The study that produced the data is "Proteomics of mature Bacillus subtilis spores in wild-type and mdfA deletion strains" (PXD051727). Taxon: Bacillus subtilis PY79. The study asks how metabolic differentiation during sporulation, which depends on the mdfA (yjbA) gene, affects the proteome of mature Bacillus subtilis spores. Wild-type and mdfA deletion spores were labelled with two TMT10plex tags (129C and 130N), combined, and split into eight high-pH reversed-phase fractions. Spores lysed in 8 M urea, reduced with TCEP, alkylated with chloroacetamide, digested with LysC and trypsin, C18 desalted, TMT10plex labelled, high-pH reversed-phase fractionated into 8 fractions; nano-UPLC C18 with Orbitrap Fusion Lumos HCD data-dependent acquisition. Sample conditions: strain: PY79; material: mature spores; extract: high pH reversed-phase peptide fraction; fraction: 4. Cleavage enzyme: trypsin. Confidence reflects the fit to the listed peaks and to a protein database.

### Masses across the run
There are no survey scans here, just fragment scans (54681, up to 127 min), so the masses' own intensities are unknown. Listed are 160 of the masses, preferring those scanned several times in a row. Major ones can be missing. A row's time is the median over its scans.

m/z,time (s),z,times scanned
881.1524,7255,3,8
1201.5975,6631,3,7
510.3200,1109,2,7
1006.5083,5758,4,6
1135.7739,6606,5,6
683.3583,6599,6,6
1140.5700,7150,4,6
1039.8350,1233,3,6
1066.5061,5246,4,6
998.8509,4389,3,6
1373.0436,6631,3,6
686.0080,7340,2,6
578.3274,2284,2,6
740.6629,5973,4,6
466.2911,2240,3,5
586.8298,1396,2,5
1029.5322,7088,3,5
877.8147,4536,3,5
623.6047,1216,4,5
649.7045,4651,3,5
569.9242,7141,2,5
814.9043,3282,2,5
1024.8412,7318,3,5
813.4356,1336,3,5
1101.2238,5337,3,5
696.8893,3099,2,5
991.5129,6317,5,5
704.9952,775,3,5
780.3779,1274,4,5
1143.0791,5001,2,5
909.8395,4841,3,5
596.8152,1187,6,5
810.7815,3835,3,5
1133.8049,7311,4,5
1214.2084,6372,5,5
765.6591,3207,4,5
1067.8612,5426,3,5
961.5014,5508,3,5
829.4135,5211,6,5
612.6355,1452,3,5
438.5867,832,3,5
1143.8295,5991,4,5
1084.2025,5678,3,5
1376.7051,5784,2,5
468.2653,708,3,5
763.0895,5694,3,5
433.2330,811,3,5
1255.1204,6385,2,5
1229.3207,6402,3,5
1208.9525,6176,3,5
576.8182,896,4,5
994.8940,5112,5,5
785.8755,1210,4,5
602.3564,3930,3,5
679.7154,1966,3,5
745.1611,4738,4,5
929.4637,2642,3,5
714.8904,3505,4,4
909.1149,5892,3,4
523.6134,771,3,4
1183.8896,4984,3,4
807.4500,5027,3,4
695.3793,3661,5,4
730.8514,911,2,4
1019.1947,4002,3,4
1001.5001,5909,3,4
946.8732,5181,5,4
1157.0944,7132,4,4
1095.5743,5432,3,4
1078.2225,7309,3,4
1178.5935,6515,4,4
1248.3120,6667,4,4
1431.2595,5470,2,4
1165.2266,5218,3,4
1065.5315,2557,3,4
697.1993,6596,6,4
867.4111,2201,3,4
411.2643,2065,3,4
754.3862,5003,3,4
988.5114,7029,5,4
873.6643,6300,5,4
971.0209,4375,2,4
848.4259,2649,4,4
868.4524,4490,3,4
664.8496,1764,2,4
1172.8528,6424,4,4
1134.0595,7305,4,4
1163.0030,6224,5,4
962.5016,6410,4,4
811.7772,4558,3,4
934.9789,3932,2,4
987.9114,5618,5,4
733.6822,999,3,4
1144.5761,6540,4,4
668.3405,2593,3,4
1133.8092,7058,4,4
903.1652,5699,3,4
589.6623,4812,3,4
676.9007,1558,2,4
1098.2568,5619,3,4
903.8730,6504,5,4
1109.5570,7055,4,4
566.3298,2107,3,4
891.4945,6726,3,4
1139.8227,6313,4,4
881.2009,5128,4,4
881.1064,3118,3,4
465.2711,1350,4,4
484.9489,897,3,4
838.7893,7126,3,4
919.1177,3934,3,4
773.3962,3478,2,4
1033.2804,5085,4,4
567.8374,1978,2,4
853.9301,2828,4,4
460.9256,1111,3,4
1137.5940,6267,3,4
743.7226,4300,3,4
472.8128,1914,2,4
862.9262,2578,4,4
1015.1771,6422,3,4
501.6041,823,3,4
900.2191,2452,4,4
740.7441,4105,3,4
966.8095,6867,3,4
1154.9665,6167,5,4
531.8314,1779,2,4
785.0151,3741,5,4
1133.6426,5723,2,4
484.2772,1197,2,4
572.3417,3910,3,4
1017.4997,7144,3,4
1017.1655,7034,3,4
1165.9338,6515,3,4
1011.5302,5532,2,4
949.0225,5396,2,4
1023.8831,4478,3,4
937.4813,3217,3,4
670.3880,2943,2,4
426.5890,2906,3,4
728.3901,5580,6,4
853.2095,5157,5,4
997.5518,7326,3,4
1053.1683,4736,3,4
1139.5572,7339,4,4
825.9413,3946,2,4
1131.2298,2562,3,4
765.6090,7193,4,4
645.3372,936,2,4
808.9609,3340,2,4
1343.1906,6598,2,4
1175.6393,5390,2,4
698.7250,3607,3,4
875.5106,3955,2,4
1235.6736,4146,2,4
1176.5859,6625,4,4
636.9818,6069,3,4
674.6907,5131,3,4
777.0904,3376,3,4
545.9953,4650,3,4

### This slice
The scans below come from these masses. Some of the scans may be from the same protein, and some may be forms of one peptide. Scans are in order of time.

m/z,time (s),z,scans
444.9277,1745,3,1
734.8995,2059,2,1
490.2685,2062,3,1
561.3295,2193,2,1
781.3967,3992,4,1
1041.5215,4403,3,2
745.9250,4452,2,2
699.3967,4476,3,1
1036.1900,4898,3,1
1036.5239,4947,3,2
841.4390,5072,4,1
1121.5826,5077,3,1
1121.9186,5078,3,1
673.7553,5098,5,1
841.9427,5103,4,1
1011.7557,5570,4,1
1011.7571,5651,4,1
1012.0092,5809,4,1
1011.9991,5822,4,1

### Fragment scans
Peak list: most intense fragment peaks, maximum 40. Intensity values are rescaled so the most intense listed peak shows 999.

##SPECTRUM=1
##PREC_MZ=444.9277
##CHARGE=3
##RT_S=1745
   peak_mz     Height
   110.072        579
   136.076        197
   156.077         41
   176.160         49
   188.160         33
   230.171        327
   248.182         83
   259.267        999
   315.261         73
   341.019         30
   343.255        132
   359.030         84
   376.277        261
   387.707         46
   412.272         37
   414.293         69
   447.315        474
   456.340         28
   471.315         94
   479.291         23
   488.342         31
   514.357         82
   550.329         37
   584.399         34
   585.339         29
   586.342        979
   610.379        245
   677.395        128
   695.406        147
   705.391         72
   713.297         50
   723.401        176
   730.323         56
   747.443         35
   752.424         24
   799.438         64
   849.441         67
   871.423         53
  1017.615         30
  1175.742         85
Call: [+229.1629]-LAGN[+0.9840]HYAK[+229.1629] - 0.99
From: Uncharacterized protein YwrF (ywrF, O05220)
Assignments: 110.072 (immonium H), 136.076 (immonium Y), 230.171 (tag ion), 315.261 (a1+), 343.255 (b1+), 376.277 (y1+), 414.293 (b2+), 447.315 (y2+), 471.315 (b3+), 586.342 (b4+), 610.379 (y3+), 695.406 (a5+), 705.391 (b5-H2O+), 723.401 (b5+), 747.443 (y4+)

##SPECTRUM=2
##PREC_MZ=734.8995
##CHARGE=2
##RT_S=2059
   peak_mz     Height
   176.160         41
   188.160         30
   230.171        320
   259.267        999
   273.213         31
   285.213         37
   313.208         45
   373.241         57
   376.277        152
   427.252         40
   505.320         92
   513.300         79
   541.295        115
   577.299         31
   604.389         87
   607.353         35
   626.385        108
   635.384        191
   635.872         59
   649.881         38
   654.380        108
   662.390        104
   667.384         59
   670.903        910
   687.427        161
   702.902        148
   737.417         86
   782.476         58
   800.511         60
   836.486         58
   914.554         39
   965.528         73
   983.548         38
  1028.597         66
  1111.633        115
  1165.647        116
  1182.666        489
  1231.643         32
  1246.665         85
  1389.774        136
Call: [+229.1629]-M[+15.9949]NNLM[+15.9949]VEK[+229.1629] - 0.90
From: D-aminopeptidase (dppA, P26902)
Assignments: 230.171 (tag ion), 376.277 (y1+), 427.252 (b2-CH4SO+), 505.320 (y2+), 541.295 (b3-CH4SO+), 577.299 (a3+), 604.389 (y3+), 654.380 (b4-CH4SO+), 687.427 (y4-CH4SO+), 702.902 (p-CH4SO++), 800.511 (y5-CH4SO+), 914.554 (y6-CH4SO+), 1028.597 (y7-CH4SO+)

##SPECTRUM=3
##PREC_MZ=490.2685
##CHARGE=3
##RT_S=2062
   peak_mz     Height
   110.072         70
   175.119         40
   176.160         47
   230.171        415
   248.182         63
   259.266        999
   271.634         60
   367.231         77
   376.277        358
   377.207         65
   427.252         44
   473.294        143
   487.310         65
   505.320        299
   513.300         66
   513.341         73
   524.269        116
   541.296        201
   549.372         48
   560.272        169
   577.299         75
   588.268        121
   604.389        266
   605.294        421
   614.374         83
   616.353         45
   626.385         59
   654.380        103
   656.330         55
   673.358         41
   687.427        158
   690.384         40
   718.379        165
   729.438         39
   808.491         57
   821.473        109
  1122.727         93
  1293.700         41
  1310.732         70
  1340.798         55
The same neutral mass as scan 2, in a different charge state and at about the same time. Recurring here: scan 2's y1+, y2+ and y3+.
Call: [+229.1629]-M[+15.9949]NNLM[+15.9949]VEK[+229.1629] - 0.99
From: D-aminopeptidase (dppA, P26902)
Assignments: 230.171 (tag ion), 376.277 (y1+), 377.207 (b1+), 427.252 (b2-CH4SO+), 487.310 (y2-H2O+), 505.320 (y2+), 541.296 (b3-CH4SO+), 577.299 (a3+), 588.268 (b3-NH3+), 604.389 (y3+), 605.294 (b3+), 654.380 (b4-CH4SO+), 687.427 (y4-CH4SO+), 690.384 (a4+), 718.379 (b4+)

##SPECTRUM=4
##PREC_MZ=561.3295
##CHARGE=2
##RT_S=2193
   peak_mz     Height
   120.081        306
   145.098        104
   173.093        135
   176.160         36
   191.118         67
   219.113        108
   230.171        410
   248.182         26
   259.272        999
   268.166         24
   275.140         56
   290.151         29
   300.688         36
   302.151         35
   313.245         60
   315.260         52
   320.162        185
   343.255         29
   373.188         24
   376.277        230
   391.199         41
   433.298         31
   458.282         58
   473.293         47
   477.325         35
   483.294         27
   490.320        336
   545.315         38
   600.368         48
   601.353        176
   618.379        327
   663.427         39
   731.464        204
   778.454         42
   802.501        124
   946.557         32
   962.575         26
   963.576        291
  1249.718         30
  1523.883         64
Call: TAFALQNK[+229.1629] - 0.99
From: D-aminopeptidase (dppA, P26902)
Assignments: 120.081 (immonium F), 145.098 (a2+), 173.093 (b2+), 191.118 (AF-CO internal), 219.113 (AF internal), 230.171 (tag ion), 290.151 (AFA internal), 302.151 (b3-H2O+), 320.162 (b3+), 373.188 (b4-H2O+), 376.277 (y1+), 391.199 (b4+), 473.293 (y2-NH3+), 490.320 (y2+), 600.368 (y3-H2O+), 601.353 (y3-NH3+), 618.379 (y3+), 731.464 (y4+), 802.501 (y5+)

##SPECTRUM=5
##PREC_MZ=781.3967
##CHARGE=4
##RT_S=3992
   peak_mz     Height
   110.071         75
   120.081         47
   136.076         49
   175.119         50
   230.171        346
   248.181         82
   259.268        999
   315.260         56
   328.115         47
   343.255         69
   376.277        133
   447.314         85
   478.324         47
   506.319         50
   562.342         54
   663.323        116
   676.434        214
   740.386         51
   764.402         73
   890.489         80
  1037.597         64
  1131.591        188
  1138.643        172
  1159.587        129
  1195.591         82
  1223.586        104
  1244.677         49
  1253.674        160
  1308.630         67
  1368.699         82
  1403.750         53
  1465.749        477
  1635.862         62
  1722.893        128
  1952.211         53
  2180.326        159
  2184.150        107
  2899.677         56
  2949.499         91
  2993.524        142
Call: [+229.1629]-LYM[+15.9949]SVDM[+15.9949]EGISGLPDDTFVDSGK[+229.1629]R - 0.90
From: D-aminopeptidase (dppA, P26902)
Assignments: 120.081 (immonium F), 136.076 (immonium Y), 175.119 (y1+), 230.171 (tag ion), 315.260 (a1+), 328.115 (PDD internal), 343.255 (b1+), 478.324 (a2+), 506.319 (b2+), 676.434 (y4+), 740.386 (b4+), 890.489 (b6-CH4SO+), 1037.597 (y7+), 1138.643 (y8+), 1223.586 (b9-CH4SO+), 1253.674 (y9+), 1368.699 (y10+), 1465.749 (y11+), 1635.862 (y13+), 1722.893 (y14+)

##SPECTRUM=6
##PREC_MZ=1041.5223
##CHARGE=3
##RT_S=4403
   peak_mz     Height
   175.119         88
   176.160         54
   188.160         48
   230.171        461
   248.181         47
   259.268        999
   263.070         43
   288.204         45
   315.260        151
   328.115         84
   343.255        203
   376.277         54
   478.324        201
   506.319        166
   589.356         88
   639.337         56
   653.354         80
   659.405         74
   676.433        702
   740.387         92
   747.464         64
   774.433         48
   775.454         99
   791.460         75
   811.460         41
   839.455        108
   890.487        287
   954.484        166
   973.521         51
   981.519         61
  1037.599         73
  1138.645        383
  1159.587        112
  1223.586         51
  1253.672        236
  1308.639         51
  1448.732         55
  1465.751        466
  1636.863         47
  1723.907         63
The same neutral mass as scan 5, in a different charge state, but 7 min later. The peaks in common include that scan's b2+, b4+, y1+, y4+, y7+, y8+, y9+ and y11+.
Call: [+229.1629]-LYM[+15.9949]SVDM[+15.9949]EGISGLPDDTFVDSGK[+229.1629]R - 0.99
From: D-aminopeptidase (dppA, P26902)
Assignments: 175.119 (y1+), 230.171 (tag ion), 263.070 (DM[+15.9949] internal), 315.260 (a1+), 328.115 (PDD internal), 343.255 (b1+), 478.324 (a2+), 506.319 (b2+), 589.356 (b3-CH4SO+), 653.354 (b3+), 659.405 (y4-NH3+), 676.433 (y4+), 740.387 (b4+), 774.433 (y5-NH3+), 775.454 (b5-CH4SO+), 791.460 (y5+), 811.460 (a5+), 839.455 (b5+), 890.487 (b6-CH4SO+), 954.484 (b6+), 1037.599 (y7+), 1138.645 (y8+), 1223.586 (b9-CH4SO+), 1253.672 (y9+), 1448.732 (y11-NH3+), 1465.751 (y11+)

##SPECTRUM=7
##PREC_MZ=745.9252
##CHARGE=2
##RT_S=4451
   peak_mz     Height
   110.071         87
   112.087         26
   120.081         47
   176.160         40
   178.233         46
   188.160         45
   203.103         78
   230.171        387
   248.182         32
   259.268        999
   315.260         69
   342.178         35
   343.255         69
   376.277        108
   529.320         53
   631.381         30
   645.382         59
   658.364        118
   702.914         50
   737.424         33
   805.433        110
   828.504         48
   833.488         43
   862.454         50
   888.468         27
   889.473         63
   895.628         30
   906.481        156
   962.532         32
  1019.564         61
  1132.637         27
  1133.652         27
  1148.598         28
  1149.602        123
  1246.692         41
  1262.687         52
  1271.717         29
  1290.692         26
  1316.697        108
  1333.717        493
Call: [+229.1629]-LGEEFTLIRPS - 0.99
From: Uncharacterized protein YwrF (ywrF, O05220)
Assignments: 112.087 (immonium R-NH3), 120.081 (immonium F), 203.103 (y2+), 230.171 (tag ion), 315.260 (a1+), 342.178 (y3-NH3+), 343.255 (b1+), 529.320 (b3+), 658.364 (b4+), 805.433 (b5+), 833.488 (y7+), 888.468 (b6-H2O+), 906.481 (b6+), 962.532 (y8+), 1019.564 (b7+), 1148.598 (y10+), 1271.717 (b9-NH3+)

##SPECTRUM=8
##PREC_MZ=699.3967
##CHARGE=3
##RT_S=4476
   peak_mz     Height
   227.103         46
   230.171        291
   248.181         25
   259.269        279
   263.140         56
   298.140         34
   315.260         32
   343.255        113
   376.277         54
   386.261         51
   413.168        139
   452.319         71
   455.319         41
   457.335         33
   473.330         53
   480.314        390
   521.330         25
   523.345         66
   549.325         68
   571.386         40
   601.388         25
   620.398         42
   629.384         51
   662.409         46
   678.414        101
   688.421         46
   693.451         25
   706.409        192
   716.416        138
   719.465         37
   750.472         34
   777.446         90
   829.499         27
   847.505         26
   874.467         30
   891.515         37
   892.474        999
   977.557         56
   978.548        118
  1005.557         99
Call: [+229.1629]-LHPEADLISGDVK[+229.1629]PF - 0.99
From: D-aminopeptidase (dppA, P26902)
Assignments: 227.103 (PE internal), 230.171 (tag ion), 263.140 (y2+), 298.140 (PEA internal), 315.260 (a1+), 343.255 (b1+), 413.168 (PEAD internal), 452.319 (a2+), 455.319 (K[+229.1629]P internal), 457.335 (VK[+229.1629] internal), 480.314 (b2+), 620.398 (y3+), 629.384 (GDVK[+229.1629] internal), 678.414 (a4+), 706.409 (b4+), 719.465 (y4+), 777.446 (b5+), 874.467 (b6-H2O+), 891.515 (y6+), 892.474 (b6+), 978.548 (y7+), 1005.557 (b7+)

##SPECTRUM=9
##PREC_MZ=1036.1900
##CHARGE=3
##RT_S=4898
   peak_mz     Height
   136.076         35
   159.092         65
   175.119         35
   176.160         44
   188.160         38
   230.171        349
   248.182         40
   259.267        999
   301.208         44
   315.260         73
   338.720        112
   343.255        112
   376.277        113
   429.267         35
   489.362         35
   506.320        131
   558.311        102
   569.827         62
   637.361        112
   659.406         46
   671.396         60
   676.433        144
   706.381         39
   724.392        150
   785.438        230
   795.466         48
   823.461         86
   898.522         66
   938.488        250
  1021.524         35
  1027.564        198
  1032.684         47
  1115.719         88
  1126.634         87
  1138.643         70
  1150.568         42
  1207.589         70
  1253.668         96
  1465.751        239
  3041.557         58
Compared with scan 6, this peptide measures about 16.00 Da lighter. The peaks in common include scan 6's b1+, b2+, y1+, y4+, y8+, y9+ and y11+. Shifted by that mass: that scan's b3+ to 637.361, b4+ to 724.392, b5+ to 823.461, b6+ to 938.488.
Call: [+229.1629]-LYMSVDM[+15.9949]EGISGLPDDTFVDSGK[+229.1629]R - 0.90
From: D-aminopeptidase (dppA, P26902)
Assignments: 136.076 (immonium Y), 175.119 (y1+), 230.171 (tag ion), 315.260 (a1+), 338.720 (y4++), 343.255 (b1+), 506.320 (b2+), 569.827 (y8++), 637.361 (b3+), 659.406 (y4-NH3+), 676.433 (y4+), 706.381 (b4-H2O+), 724.392 (b4+), 795.466 (a5+), 823.461 (b5+), 938.488 (b6+), 1021.524 (b7-CH4SO+), 1138.643 (y8+), 1150.568 (b8-CH4SO+), 1207.589 (b9-CH4SO+), 1253.668 (y9+), 1465.751 (y11+)

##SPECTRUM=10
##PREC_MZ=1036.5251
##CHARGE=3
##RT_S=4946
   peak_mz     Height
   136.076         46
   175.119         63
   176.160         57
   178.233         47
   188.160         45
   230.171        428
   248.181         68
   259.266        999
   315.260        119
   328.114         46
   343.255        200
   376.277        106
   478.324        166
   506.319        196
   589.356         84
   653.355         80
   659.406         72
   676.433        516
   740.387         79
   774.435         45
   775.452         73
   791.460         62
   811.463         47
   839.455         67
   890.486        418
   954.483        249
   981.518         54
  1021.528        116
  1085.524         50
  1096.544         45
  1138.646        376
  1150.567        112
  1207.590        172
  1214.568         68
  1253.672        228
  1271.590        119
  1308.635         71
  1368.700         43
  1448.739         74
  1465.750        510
Call: [+229.1629]-LYM[+15.9949]SVDMEGISGLPDDTFVDSGK[+229.1629]R selected as M+1 - 0.99
From: D-aminopeptidase (dppA, P26902)
Assignments: 136.076 (immonium Y), 175.119 (y1+), 230.171 (tag ion), 315.260 (a1+), 328.114 (PDD internal), 343.255 (b1+), 478.324 (a2+), 506.319 (b2+), 589.356 (b3-CH4SO+), 653.355 (b3+), 659.406 (y4-NH3+), 676.433 (y4+), 740.387 (b4+), 774.435 (y5-NH3+), 775.452 (b5-CH4SO+), 791.460 (y5+), 811.463 (a5+), 839.455 (b5+), 890.486 (b6-CH4SO+), 954.483 (b6+), 1021.528 (b7-CH4SO+), 1085.524 (b7+), 1138.646 (y8+), 1150.567 (b8-CH4SO+), 1207.590 (b9-CH4SO+), 1214.568 (b8+), 1253.672 (y9+), 1271.590 (b9+), 1368.700 (y10+), 1448.739 (y11-NH3+), 1465.750 (y11+)

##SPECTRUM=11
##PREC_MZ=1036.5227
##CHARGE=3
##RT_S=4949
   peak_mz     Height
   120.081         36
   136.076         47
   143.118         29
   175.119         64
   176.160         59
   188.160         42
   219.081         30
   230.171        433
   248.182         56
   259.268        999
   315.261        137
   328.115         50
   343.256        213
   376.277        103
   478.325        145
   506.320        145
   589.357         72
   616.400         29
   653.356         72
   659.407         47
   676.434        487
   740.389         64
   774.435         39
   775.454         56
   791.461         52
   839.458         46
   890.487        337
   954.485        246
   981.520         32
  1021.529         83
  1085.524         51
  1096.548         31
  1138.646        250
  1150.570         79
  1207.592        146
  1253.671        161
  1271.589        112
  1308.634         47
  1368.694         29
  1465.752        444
Call: [+229.1629]-LYM[+15.9949]SVDMEGISGLPDDTFVDSGK[+229.1629]R selected as M+1 - 0.99
From: D-aminopeptidase (dppA, P26902)
Assignments: 120.081 (immonium F), 136.076 (immonium Y), 175.119 (y1+), 230.171 (tag ion), 315.261 (a1+), 328.115 (PDD internal), 343.256 (b1+), 478.325 (a2+), 506.320 (b2+), 589.357 (b3-CH4SO+), 653.356 (b3+), 659.407 (y4-NH3+), 676.434 (y4+), 740.389 (b4+), 774.435 (y5-NH3+), 775.454 (b5-CH4SO+), 791.461 (y5+), 839.458 (b5+), 890.487 (b6-CH4SO+), 954.485 (b6+), 1021.529 (b7-CH4SO+), 1085.524 (b7+), 1138.646 (y8+), 1150.570 (b8-CH4SO+), 1207.592 (b9-CH4SO+), 1253.671 (y9+), 1271.589 (b9+), 1368.694 (y10+), 1465.752 (y11+)

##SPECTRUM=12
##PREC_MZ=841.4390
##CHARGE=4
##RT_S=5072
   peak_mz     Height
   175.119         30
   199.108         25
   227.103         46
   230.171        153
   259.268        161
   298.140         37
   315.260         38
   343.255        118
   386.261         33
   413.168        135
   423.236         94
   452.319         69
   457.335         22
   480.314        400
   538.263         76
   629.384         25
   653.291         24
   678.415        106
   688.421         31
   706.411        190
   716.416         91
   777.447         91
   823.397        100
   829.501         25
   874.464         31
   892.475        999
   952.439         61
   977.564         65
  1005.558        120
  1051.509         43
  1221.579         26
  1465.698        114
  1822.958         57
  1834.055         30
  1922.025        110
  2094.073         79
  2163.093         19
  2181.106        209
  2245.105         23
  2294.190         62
Relative to scan 8, the neutral mass is about 1266.56 Da heavier. Shared peaks include that scan's b1+, b2+, b4+, b5+, b6+ and b7+. Moved by the same mass: scan 8's y7+ to 2245.105 (y18+ here).
Call: [+229.1629]-LHPEADLISGDVK[+229.1629]PFSM[+15.9949]VEGLDDTFR - 0.99
From: D-aminopeptidase (dppA, P26902)
Assignments: 175.119 (y1+), 199.108 (PE-CO internal), 227.103 (PE internal), 230.171 (tag ion), 298.140 (PEA internal), 315.260 (a1+), 343.255 (b1+), 413.168 (PEAD internal), 423.236 (y3+), 452.319 (a2+), 457.335 (VK[+229.1629] internal), 480.314 (b2+), 538.263 (y4+), 629.384 (GDVK[+229.1629] internal), 653.291 (y5+), 678.415 (a4+), 706.411 (b4+), 777.447 (b5+), 823.397 (y7+), 874.464 (b6-H2O+), 892.475 (b6+), 952.439 (y8+), 977.564 (a7+), 1005.558 (b7+), 1051.509 (y9+), 1221.579 (y11-CH4SO+), 1465.698 (y13-CH4SO+), 1822.958 (y14-CH4SO+), 1834.055 (b13+), 1922.025 (y15-CH4SO+), 2094.073 (y17-CH4SO+), 2181.106 (y18-CH4SO+), 2245.105 (y18+), 2294.190 (y19-CH4SO+)

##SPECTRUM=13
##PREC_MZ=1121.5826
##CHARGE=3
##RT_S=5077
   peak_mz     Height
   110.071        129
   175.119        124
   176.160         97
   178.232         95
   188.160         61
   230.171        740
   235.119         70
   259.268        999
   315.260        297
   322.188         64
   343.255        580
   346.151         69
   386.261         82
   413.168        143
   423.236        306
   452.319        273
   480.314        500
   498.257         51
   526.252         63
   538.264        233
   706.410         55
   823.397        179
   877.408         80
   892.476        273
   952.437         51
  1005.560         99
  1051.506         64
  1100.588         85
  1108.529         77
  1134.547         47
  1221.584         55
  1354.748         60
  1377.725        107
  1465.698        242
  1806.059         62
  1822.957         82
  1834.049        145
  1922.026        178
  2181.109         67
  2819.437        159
Same neutral mass as scan 12, at another charge and at about the same time. Shared peaks include that scan's b7+, b13+, y1+, y3+, y4+, y7+, y8+ and y9+.
Call: [+229.1629]-LHPEADLISGDVK[+229.1629]PFSM[+15.9949]VEGLDDTFR - 0.99
From: D-aminopeptidase (dppA, P26902)
Assignments: 110.071 (immonium H), 175.119 (y1+), 230.171 (tag ion), 235.119 (HP internal), 315.260 (a1+), 322.188 (y2+), 343.255 (b1+), 413.168 (PEAD internal), 423.236 (y3+), 452.319 (a2+), 480.314 (b2+), 526.252 (y9++), 538.264 (y4+), 706.410 (b4+), 823.397 (y7+), 892.476 (b6+), 952.437 (y8+), 1005.560 (b7+), 1051.506 (y9+), 1134.547 (y10-CH4SO+), 1221.584 (y11-CH4SO+), 1377.725 (b11+), 1465.698 (y13-CH4SO+), 1806.059 (a13+), 1822.957 (y14-CH4SO+), 1834.049 (b13+), 1922.026 (y15-CH4SO+), 2181.109 (y18-CH4SO+), 2819.437 (y24-CH4SO+)

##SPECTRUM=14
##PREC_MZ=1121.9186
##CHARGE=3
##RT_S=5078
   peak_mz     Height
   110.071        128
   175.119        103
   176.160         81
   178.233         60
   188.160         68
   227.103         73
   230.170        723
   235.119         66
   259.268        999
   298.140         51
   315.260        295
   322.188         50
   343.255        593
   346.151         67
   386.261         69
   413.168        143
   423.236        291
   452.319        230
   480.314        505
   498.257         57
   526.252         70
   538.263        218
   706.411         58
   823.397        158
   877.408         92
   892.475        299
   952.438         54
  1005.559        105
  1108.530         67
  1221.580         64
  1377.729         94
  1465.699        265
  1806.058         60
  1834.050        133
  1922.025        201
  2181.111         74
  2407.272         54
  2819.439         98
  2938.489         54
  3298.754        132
Call: [+229.1629]-LHPEADLISGDVK[+229.1629]PFSM[+15.9949]VEGLDDTFR selected as M+1 - 0.99
From: D-aminopeptidase (dppA, P26902)
Assignments: 110.071 (immonium H), 175.119 (y1+), 227.103 (PE internal), 230.170 (tag ion), 235.119 (HP internal), 298.140 (PEA internal), 315.260 (a1+), 322.188 (y2+), 343.255 (b1+), 413.168 (PEAD internal), 423.236 (y3+), 452.319 (a2+), 480.314 (b2+), 526.252 (PEADL internal), 538.263 (y4+), 706.411 (b4+), 823.397 (y7+), 892.475 (b6+), 952.438 (y8+), 1005.559 (b7+), 1221.580 (y11-CH4SO+), 1377.729 (b11+), 1465.699 (y13-CH4SO+), 1806.058 (a13+), 1834.050 (b13+), 1922.025 (y15-CH4SO+), 2181.111 (y18-CH4SO+), 2407.272 (y20-CH4SO+), 2819.439 (y24-CH4SO+)

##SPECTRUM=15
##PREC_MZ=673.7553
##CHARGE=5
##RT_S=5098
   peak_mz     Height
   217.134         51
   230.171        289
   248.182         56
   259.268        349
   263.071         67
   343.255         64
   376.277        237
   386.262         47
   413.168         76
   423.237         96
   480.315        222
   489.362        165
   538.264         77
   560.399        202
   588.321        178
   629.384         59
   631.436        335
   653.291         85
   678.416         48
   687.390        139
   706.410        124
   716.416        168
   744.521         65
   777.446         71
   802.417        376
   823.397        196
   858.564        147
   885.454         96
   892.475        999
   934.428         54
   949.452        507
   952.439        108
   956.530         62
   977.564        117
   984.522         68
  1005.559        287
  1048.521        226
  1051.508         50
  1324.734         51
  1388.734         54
Call: [+229.1629]-LHPEADLISGDVK[+229.1629]PFSM[+15.9949]VEGLDDTFR selected as M+2 - 0.90
From: D-aminopeptidase (dppA, P26902)
Assignments: 230.171 (tag ion), 343.255 (b1+), 413.168 (PEAD internal), 423.237 (y3+), 480.315 (b2+), 538.264 (y4+), 629.384 (GDVK[+229.1629] internal), 653.291 (y5+), 678.416 (a4+), 706.410 (b4+), 777.446 (b5+), 823.397 (y7+), 892.475 (b6+), 934.428 (y8-H2O+), 952.439 (y8+), 977.564 (a7+), 1005.559 (b7+), 1051.508 (y9+)

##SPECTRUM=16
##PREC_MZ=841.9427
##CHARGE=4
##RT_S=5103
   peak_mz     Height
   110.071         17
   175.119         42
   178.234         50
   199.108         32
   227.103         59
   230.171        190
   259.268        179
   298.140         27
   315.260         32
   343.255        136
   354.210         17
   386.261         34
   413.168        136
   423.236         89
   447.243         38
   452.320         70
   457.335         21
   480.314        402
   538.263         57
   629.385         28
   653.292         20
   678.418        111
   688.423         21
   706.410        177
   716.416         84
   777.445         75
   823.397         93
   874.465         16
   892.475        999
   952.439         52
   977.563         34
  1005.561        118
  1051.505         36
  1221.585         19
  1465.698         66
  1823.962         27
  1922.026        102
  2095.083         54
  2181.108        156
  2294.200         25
Call: [+229.1629]-LHPEADLISGDVK[+229.1629]PFSM[+15.9949]VEGLDDTFR selected as M+2 - 0.99
From: D-aminopeptidase (dppA, P26902)
Assignments: 110.071 (immonium H), 175.119 (y1+), 199.108 (PE-CO internal), 227.103 (PE internal), 230.171 (tag ion), 298.140 (PEA internal), 315.260 (a1+), 343.255 (b1+), 413.168 (PEAD internal), 423.236 (y3+), 452.320 (a2+), 457.335 (VK[+229.1629] internal), 480.314 (b2+), 538.263 (y4+), 629.385 (GDVK[+229.1629] internal), 653.292 (y5+), 678.418 (a4+), 706.410 (b4+), 777.445 (b5+), 823.397 (y7+), 874.465 (b6-H2O+), 892.475 (b6+), 952.439 (y8+), 977.563 (a7+), 1005.561 (b7+), 1051.505 (y9+), 1221.585 (y11-CH4SO+), 1465.698 (y13-CH4SO+), 1922.026 (y15-CH4SO+), 2181.108 (y18-CH4SO+), 2294.200 (y19-CH4SO+)

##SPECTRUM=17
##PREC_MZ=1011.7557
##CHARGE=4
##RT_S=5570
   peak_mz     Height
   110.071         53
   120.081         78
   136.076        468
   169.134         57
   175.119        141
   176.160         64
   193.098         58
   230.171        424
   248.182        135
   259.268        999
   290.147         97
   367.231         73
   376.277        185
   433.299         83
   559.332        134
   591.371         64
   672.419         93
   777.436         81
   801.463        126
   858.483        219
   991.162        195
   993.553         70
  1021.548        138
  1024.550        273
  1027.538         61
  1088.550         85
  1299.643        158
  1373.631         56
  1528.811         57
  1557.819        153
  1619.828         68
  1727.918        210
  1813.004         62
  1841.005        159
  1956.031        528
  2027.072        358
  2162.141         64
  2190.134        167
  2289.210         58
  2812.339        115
Call: [+229.1629]-HFYINDRPVGELGLNAYVAGYYDVPVLM[+15.9949]VAGDDR - 0.60
From: D-aminopeptidase (dppA, P26902), if the peptide is right
Assignments: 110.071 (immonium H), 120.081 (immonium F), 136.076 (immonium Y), 175.119 (y1+), 230.171 (tag ion), 290.147 (y2+), 367.231 (b1+), 1024.550 (y10-CH4SO+), 1088.550 (y10+), 1299.643 (y24-H2O++), 1557.819 (b11+), 1727.918 (b13+), 1813.004 (a14+), 1841.005 (b14+)

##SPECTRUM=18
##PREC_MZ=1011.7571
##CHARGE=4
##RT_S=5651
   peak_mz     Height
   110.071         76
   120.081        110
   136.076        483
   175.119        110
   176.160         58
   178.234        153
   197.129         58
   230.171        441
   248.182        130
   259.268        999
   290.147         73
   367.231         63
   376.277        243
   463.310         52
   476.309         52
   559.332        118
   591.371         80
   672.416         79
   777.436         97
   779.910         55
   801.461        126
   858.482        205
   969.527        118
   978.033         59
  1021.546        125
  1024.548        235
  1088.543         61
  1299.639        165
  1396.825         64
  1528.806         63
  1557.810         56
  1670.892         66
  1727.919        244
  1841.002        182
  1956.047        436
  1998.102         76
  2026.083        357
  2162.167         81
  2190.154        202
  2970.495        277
Call: [+229.1629]-HFYINDRPVGELGLNAYVAGYYDVPVLM[+15.9949]VAGDDR - 0.90
From: D-aminopeptidase (dppA, P26902)
Assignments: 110.071 (immonium H), 120.081 (immonium F), 136.076 (immonium Y), 175.119 (y1+), 230.171 (tag ion), 290.147 (y2+), 367.231 (b1+), 978.033 (b15++), 1024.548 (y10-CH4SO+), 1088.543 (y10+), 1299.639 (y24-H2O++), 1557.810 (b11+), 1670.892 (b12+), 1727.919 (b13+), 1841.002 (b14+), 2026.083 (b16+)

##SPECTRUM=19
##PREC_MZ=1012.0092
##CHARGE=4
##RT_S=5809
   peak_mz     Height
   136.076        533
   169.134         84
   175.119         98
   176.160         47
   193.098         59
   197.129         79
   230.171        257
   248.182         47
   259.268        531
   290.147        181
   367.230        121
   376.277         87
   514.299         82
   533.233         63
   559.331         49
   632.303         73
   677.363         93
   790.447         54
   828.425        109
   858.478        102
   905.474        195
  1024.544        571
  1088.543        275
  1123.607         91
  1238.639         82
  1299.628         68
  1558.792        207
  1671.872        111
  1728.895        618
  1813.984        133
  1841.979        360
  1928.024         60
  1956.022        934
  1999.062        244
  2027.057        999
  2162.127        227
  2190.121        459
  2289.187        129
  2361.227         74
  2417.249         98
Compared with scan 18, the neutral mass is about 1.01 Da heavier. Shared peaks include scan 18's b1+, y1+, y2+ and y10+. Shifted by that mass: scan 18's b11+ to 1558.792, b12+ to 1671.872, b13+ to 1728.895, b14+ to 1841.979, b16+ to 2027.057.
Call: [+229.1629]-HFYIN[+0.9840]DRPVGELGLNAYVAGYYDVPVLM[+15.9949]VAGDDR - 0.98
From: D-aminopeptidase (dppA, P26902)
Assignments: 136.076 (immonium Y), 169.134 (PV-CO internal), 175.119 (y1+), 197.129 (PV internal), 230.171 (tag ion), 290.147 (y2+), 367.230 (b1+), 514.299 (b2+), 533.233 (y5+), 632.303 (y6+), 677.363 (b3+), 790.447 (b4+), 828.425 (y8-CH4SO+), 905.474 (b5+), 1024.544 (y10-CH4SO+), 1088.543 (y10+), 1123.607 (y11-CH4SO+), 1238.639 (y12-CH4SO+), 1299.628 (y24-H2O++), 1558.792 (b11+), 1671.872 (b12+), 1728.895 (b13+), 1813.984 (a14+), 1841.979 (b14+), 1928.024 (a15+), 1956.022 (b15+), 1999.062 (a16+), 2027.057 (b16+), 2162.127 (a17+), 2190.121 (b17+), 2289.187 (b18+), 2417.249 (b20+)

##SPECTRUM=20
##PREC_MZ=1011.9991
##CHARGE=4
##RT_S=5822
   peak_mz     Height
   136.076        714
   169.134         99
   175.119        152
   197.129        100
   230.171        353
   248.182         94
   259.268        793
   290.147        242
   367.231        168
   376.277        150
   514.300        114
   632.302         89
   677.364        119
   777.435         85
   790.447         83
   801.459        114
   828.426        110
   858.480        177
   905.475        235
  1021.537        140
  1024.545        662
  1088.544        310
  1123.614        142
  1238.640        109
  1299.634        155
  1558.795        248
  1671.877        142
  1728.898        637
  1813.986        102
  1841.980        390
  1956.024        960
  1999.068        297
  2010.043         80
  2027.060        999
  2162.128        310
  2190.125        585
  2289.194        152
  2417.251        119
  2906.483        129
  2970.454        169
The same precursor as scan 19 and at about the same time. Recurring here: scan 19's b16+, b17+, b18+, b20+, y1+, y2+, y6+ and y10+.
Call: [+229.1629]-HFYIN[+0.9840]DRPVGELGLNAYVAGYYDVPVLM[+15.9949]VAGDDR - 0.95
From: D-aminopeptidase (dppA, P26902)
Assignments: 136.076 (immonium Y), 169.134 (PV-CO internal), 175.119 (y1+), 197.129 (PV internal), 230.171 (tag ion), 290.147 (y2+), 367.231 (b1+), 514.300 (b2+), 632.302 (y6+), 677.364 (b3+), 790.447 (b4+), 828.426 (y8-CH4SO+), 905.475 (b5+), 1024.545 (y10-CH4SO+), 1088.544 (y10+), 1123.614 (y11-CH4SO+), 1238.640 (y12-CH4SO+), 1299.634 (y24-H2O++), 1558.795 (b11+), 1671.877 (b12+), 1728.898 (b13+), 1813.986 (a14+), 1841.980 (b14+), 1956.024 (b15+), 1999.068 (a16+), 2010.043 (b16-NH3+), 2027.060 (b16+), 2162.128 (a17+), 2190.125 (b17+), 2289.194 (b18+), 2417.251 (b20+)

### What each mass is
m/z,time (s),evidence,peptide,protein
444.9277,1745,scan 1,[+229.1629]-LAGN[+0.9840]HYAK[+229.1629],ywrF
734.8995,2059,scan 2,[+229.1629]-M[+15.9949]NNLM[+15.9949]VEK[+229.1629],dppA
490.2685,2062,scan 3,[+229.1629]-M[+15.9949]NNLM[+15.9949]VEK[+229.1629],dppA
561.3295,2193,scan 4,TAFALQNK[+229.1629],dppA
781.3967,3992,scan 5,[+229.1629]-LYM[+15.9949]SVDM[+15.9949]EGISGLPDDTFVDSGK[+229.1629]R,dppA
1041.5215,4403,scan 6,[+229.1629]-LYM[+15.9949]SVDM[+15.9949]EGISGLPDDTFVDSGK[+229.1629]R,dppA
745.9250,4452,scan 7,[+229.1629]-LGEEFTLIRPS,ywrF
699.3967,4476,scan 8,[+229.1629]-LHPEADLISGDVK[+229.1629]PF,dppA
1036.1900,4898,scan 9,[+229.1629]-LYMSVDM[+15.9949]EGISGLPDDTFVDSGK[+229.1629]R,dppA
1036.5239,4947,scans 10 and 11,[+229.1629]-LYM[+15.9949]SVDMEGISGLPDDTFVDSGK[+229.1629]R selected as M+1,dppA
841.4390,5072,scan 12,[+229.1629]-LHPEADLISGDVK[+229.1629]PFSM[+15.9949]VEGLDDTFR,dppA
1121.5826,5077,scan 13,[+229.1629]-LHPEADLISGDVK[+229.1629]PFSM[+15.9949]VEGLDDTFR,dppA
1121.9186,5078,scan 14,[+229.1629]-LHPEADLISGDVK[+229.1629]PFSM[+15.9949]VEGLDDTFR selected as M+1,dppA
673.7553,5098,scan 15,[+229.1629]-LHPEADLISGDVK[+229.1629]PFSM[+15.9949]VEGLDDTFR selected as M+2,dppA
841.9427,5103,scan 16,[+229.1629]-LHPEADLISGDVK[+229.1629]PFSM[+15.9949]VEGLDDTFR selected as M+2,dppA
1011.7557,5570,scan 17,[+229.1629]-HFYINDRPVGELGLNAYVAGYYDVPVLM[+15.9949]VAGDDR (uncertain),"dppA, if the peptide is right"
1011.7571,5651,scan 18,[+229.1629]-HFYINDRPVGELGLNAYVAGYYDVPVLM[+15.9949]VAGDDR,dppA
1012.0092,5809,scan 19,[+229.1629]-HFYIN[+0.9840]DRPVGELGLNAYVAGYYDVPVLM[+15.9949]VAGDDR,dppA
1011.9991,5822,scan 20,[+229.1629]-HFYIN[+0.9840]DRPVGELGLNAYVAGYYDVPVLM[+15.9949]VAGDDR,dppA

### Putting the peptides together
- Scans 1 and 7: 2 peptides of Uncharacterized protein YwrF (ywrF, O05220). These scans cover residues 187-205 of its 205 residues.
- Scans 2, 3, 4, 5, 6, 8, 9, 10, 11, 12, 13, 14, 15, 16, 18, 19 and 20: 6 peptides of D-aminopeptidase (dppA, P26902). These scans cover residues 3-26, 63-96, 123-156 and 198-205 of its 274 residues. Scan 17 may belong here too.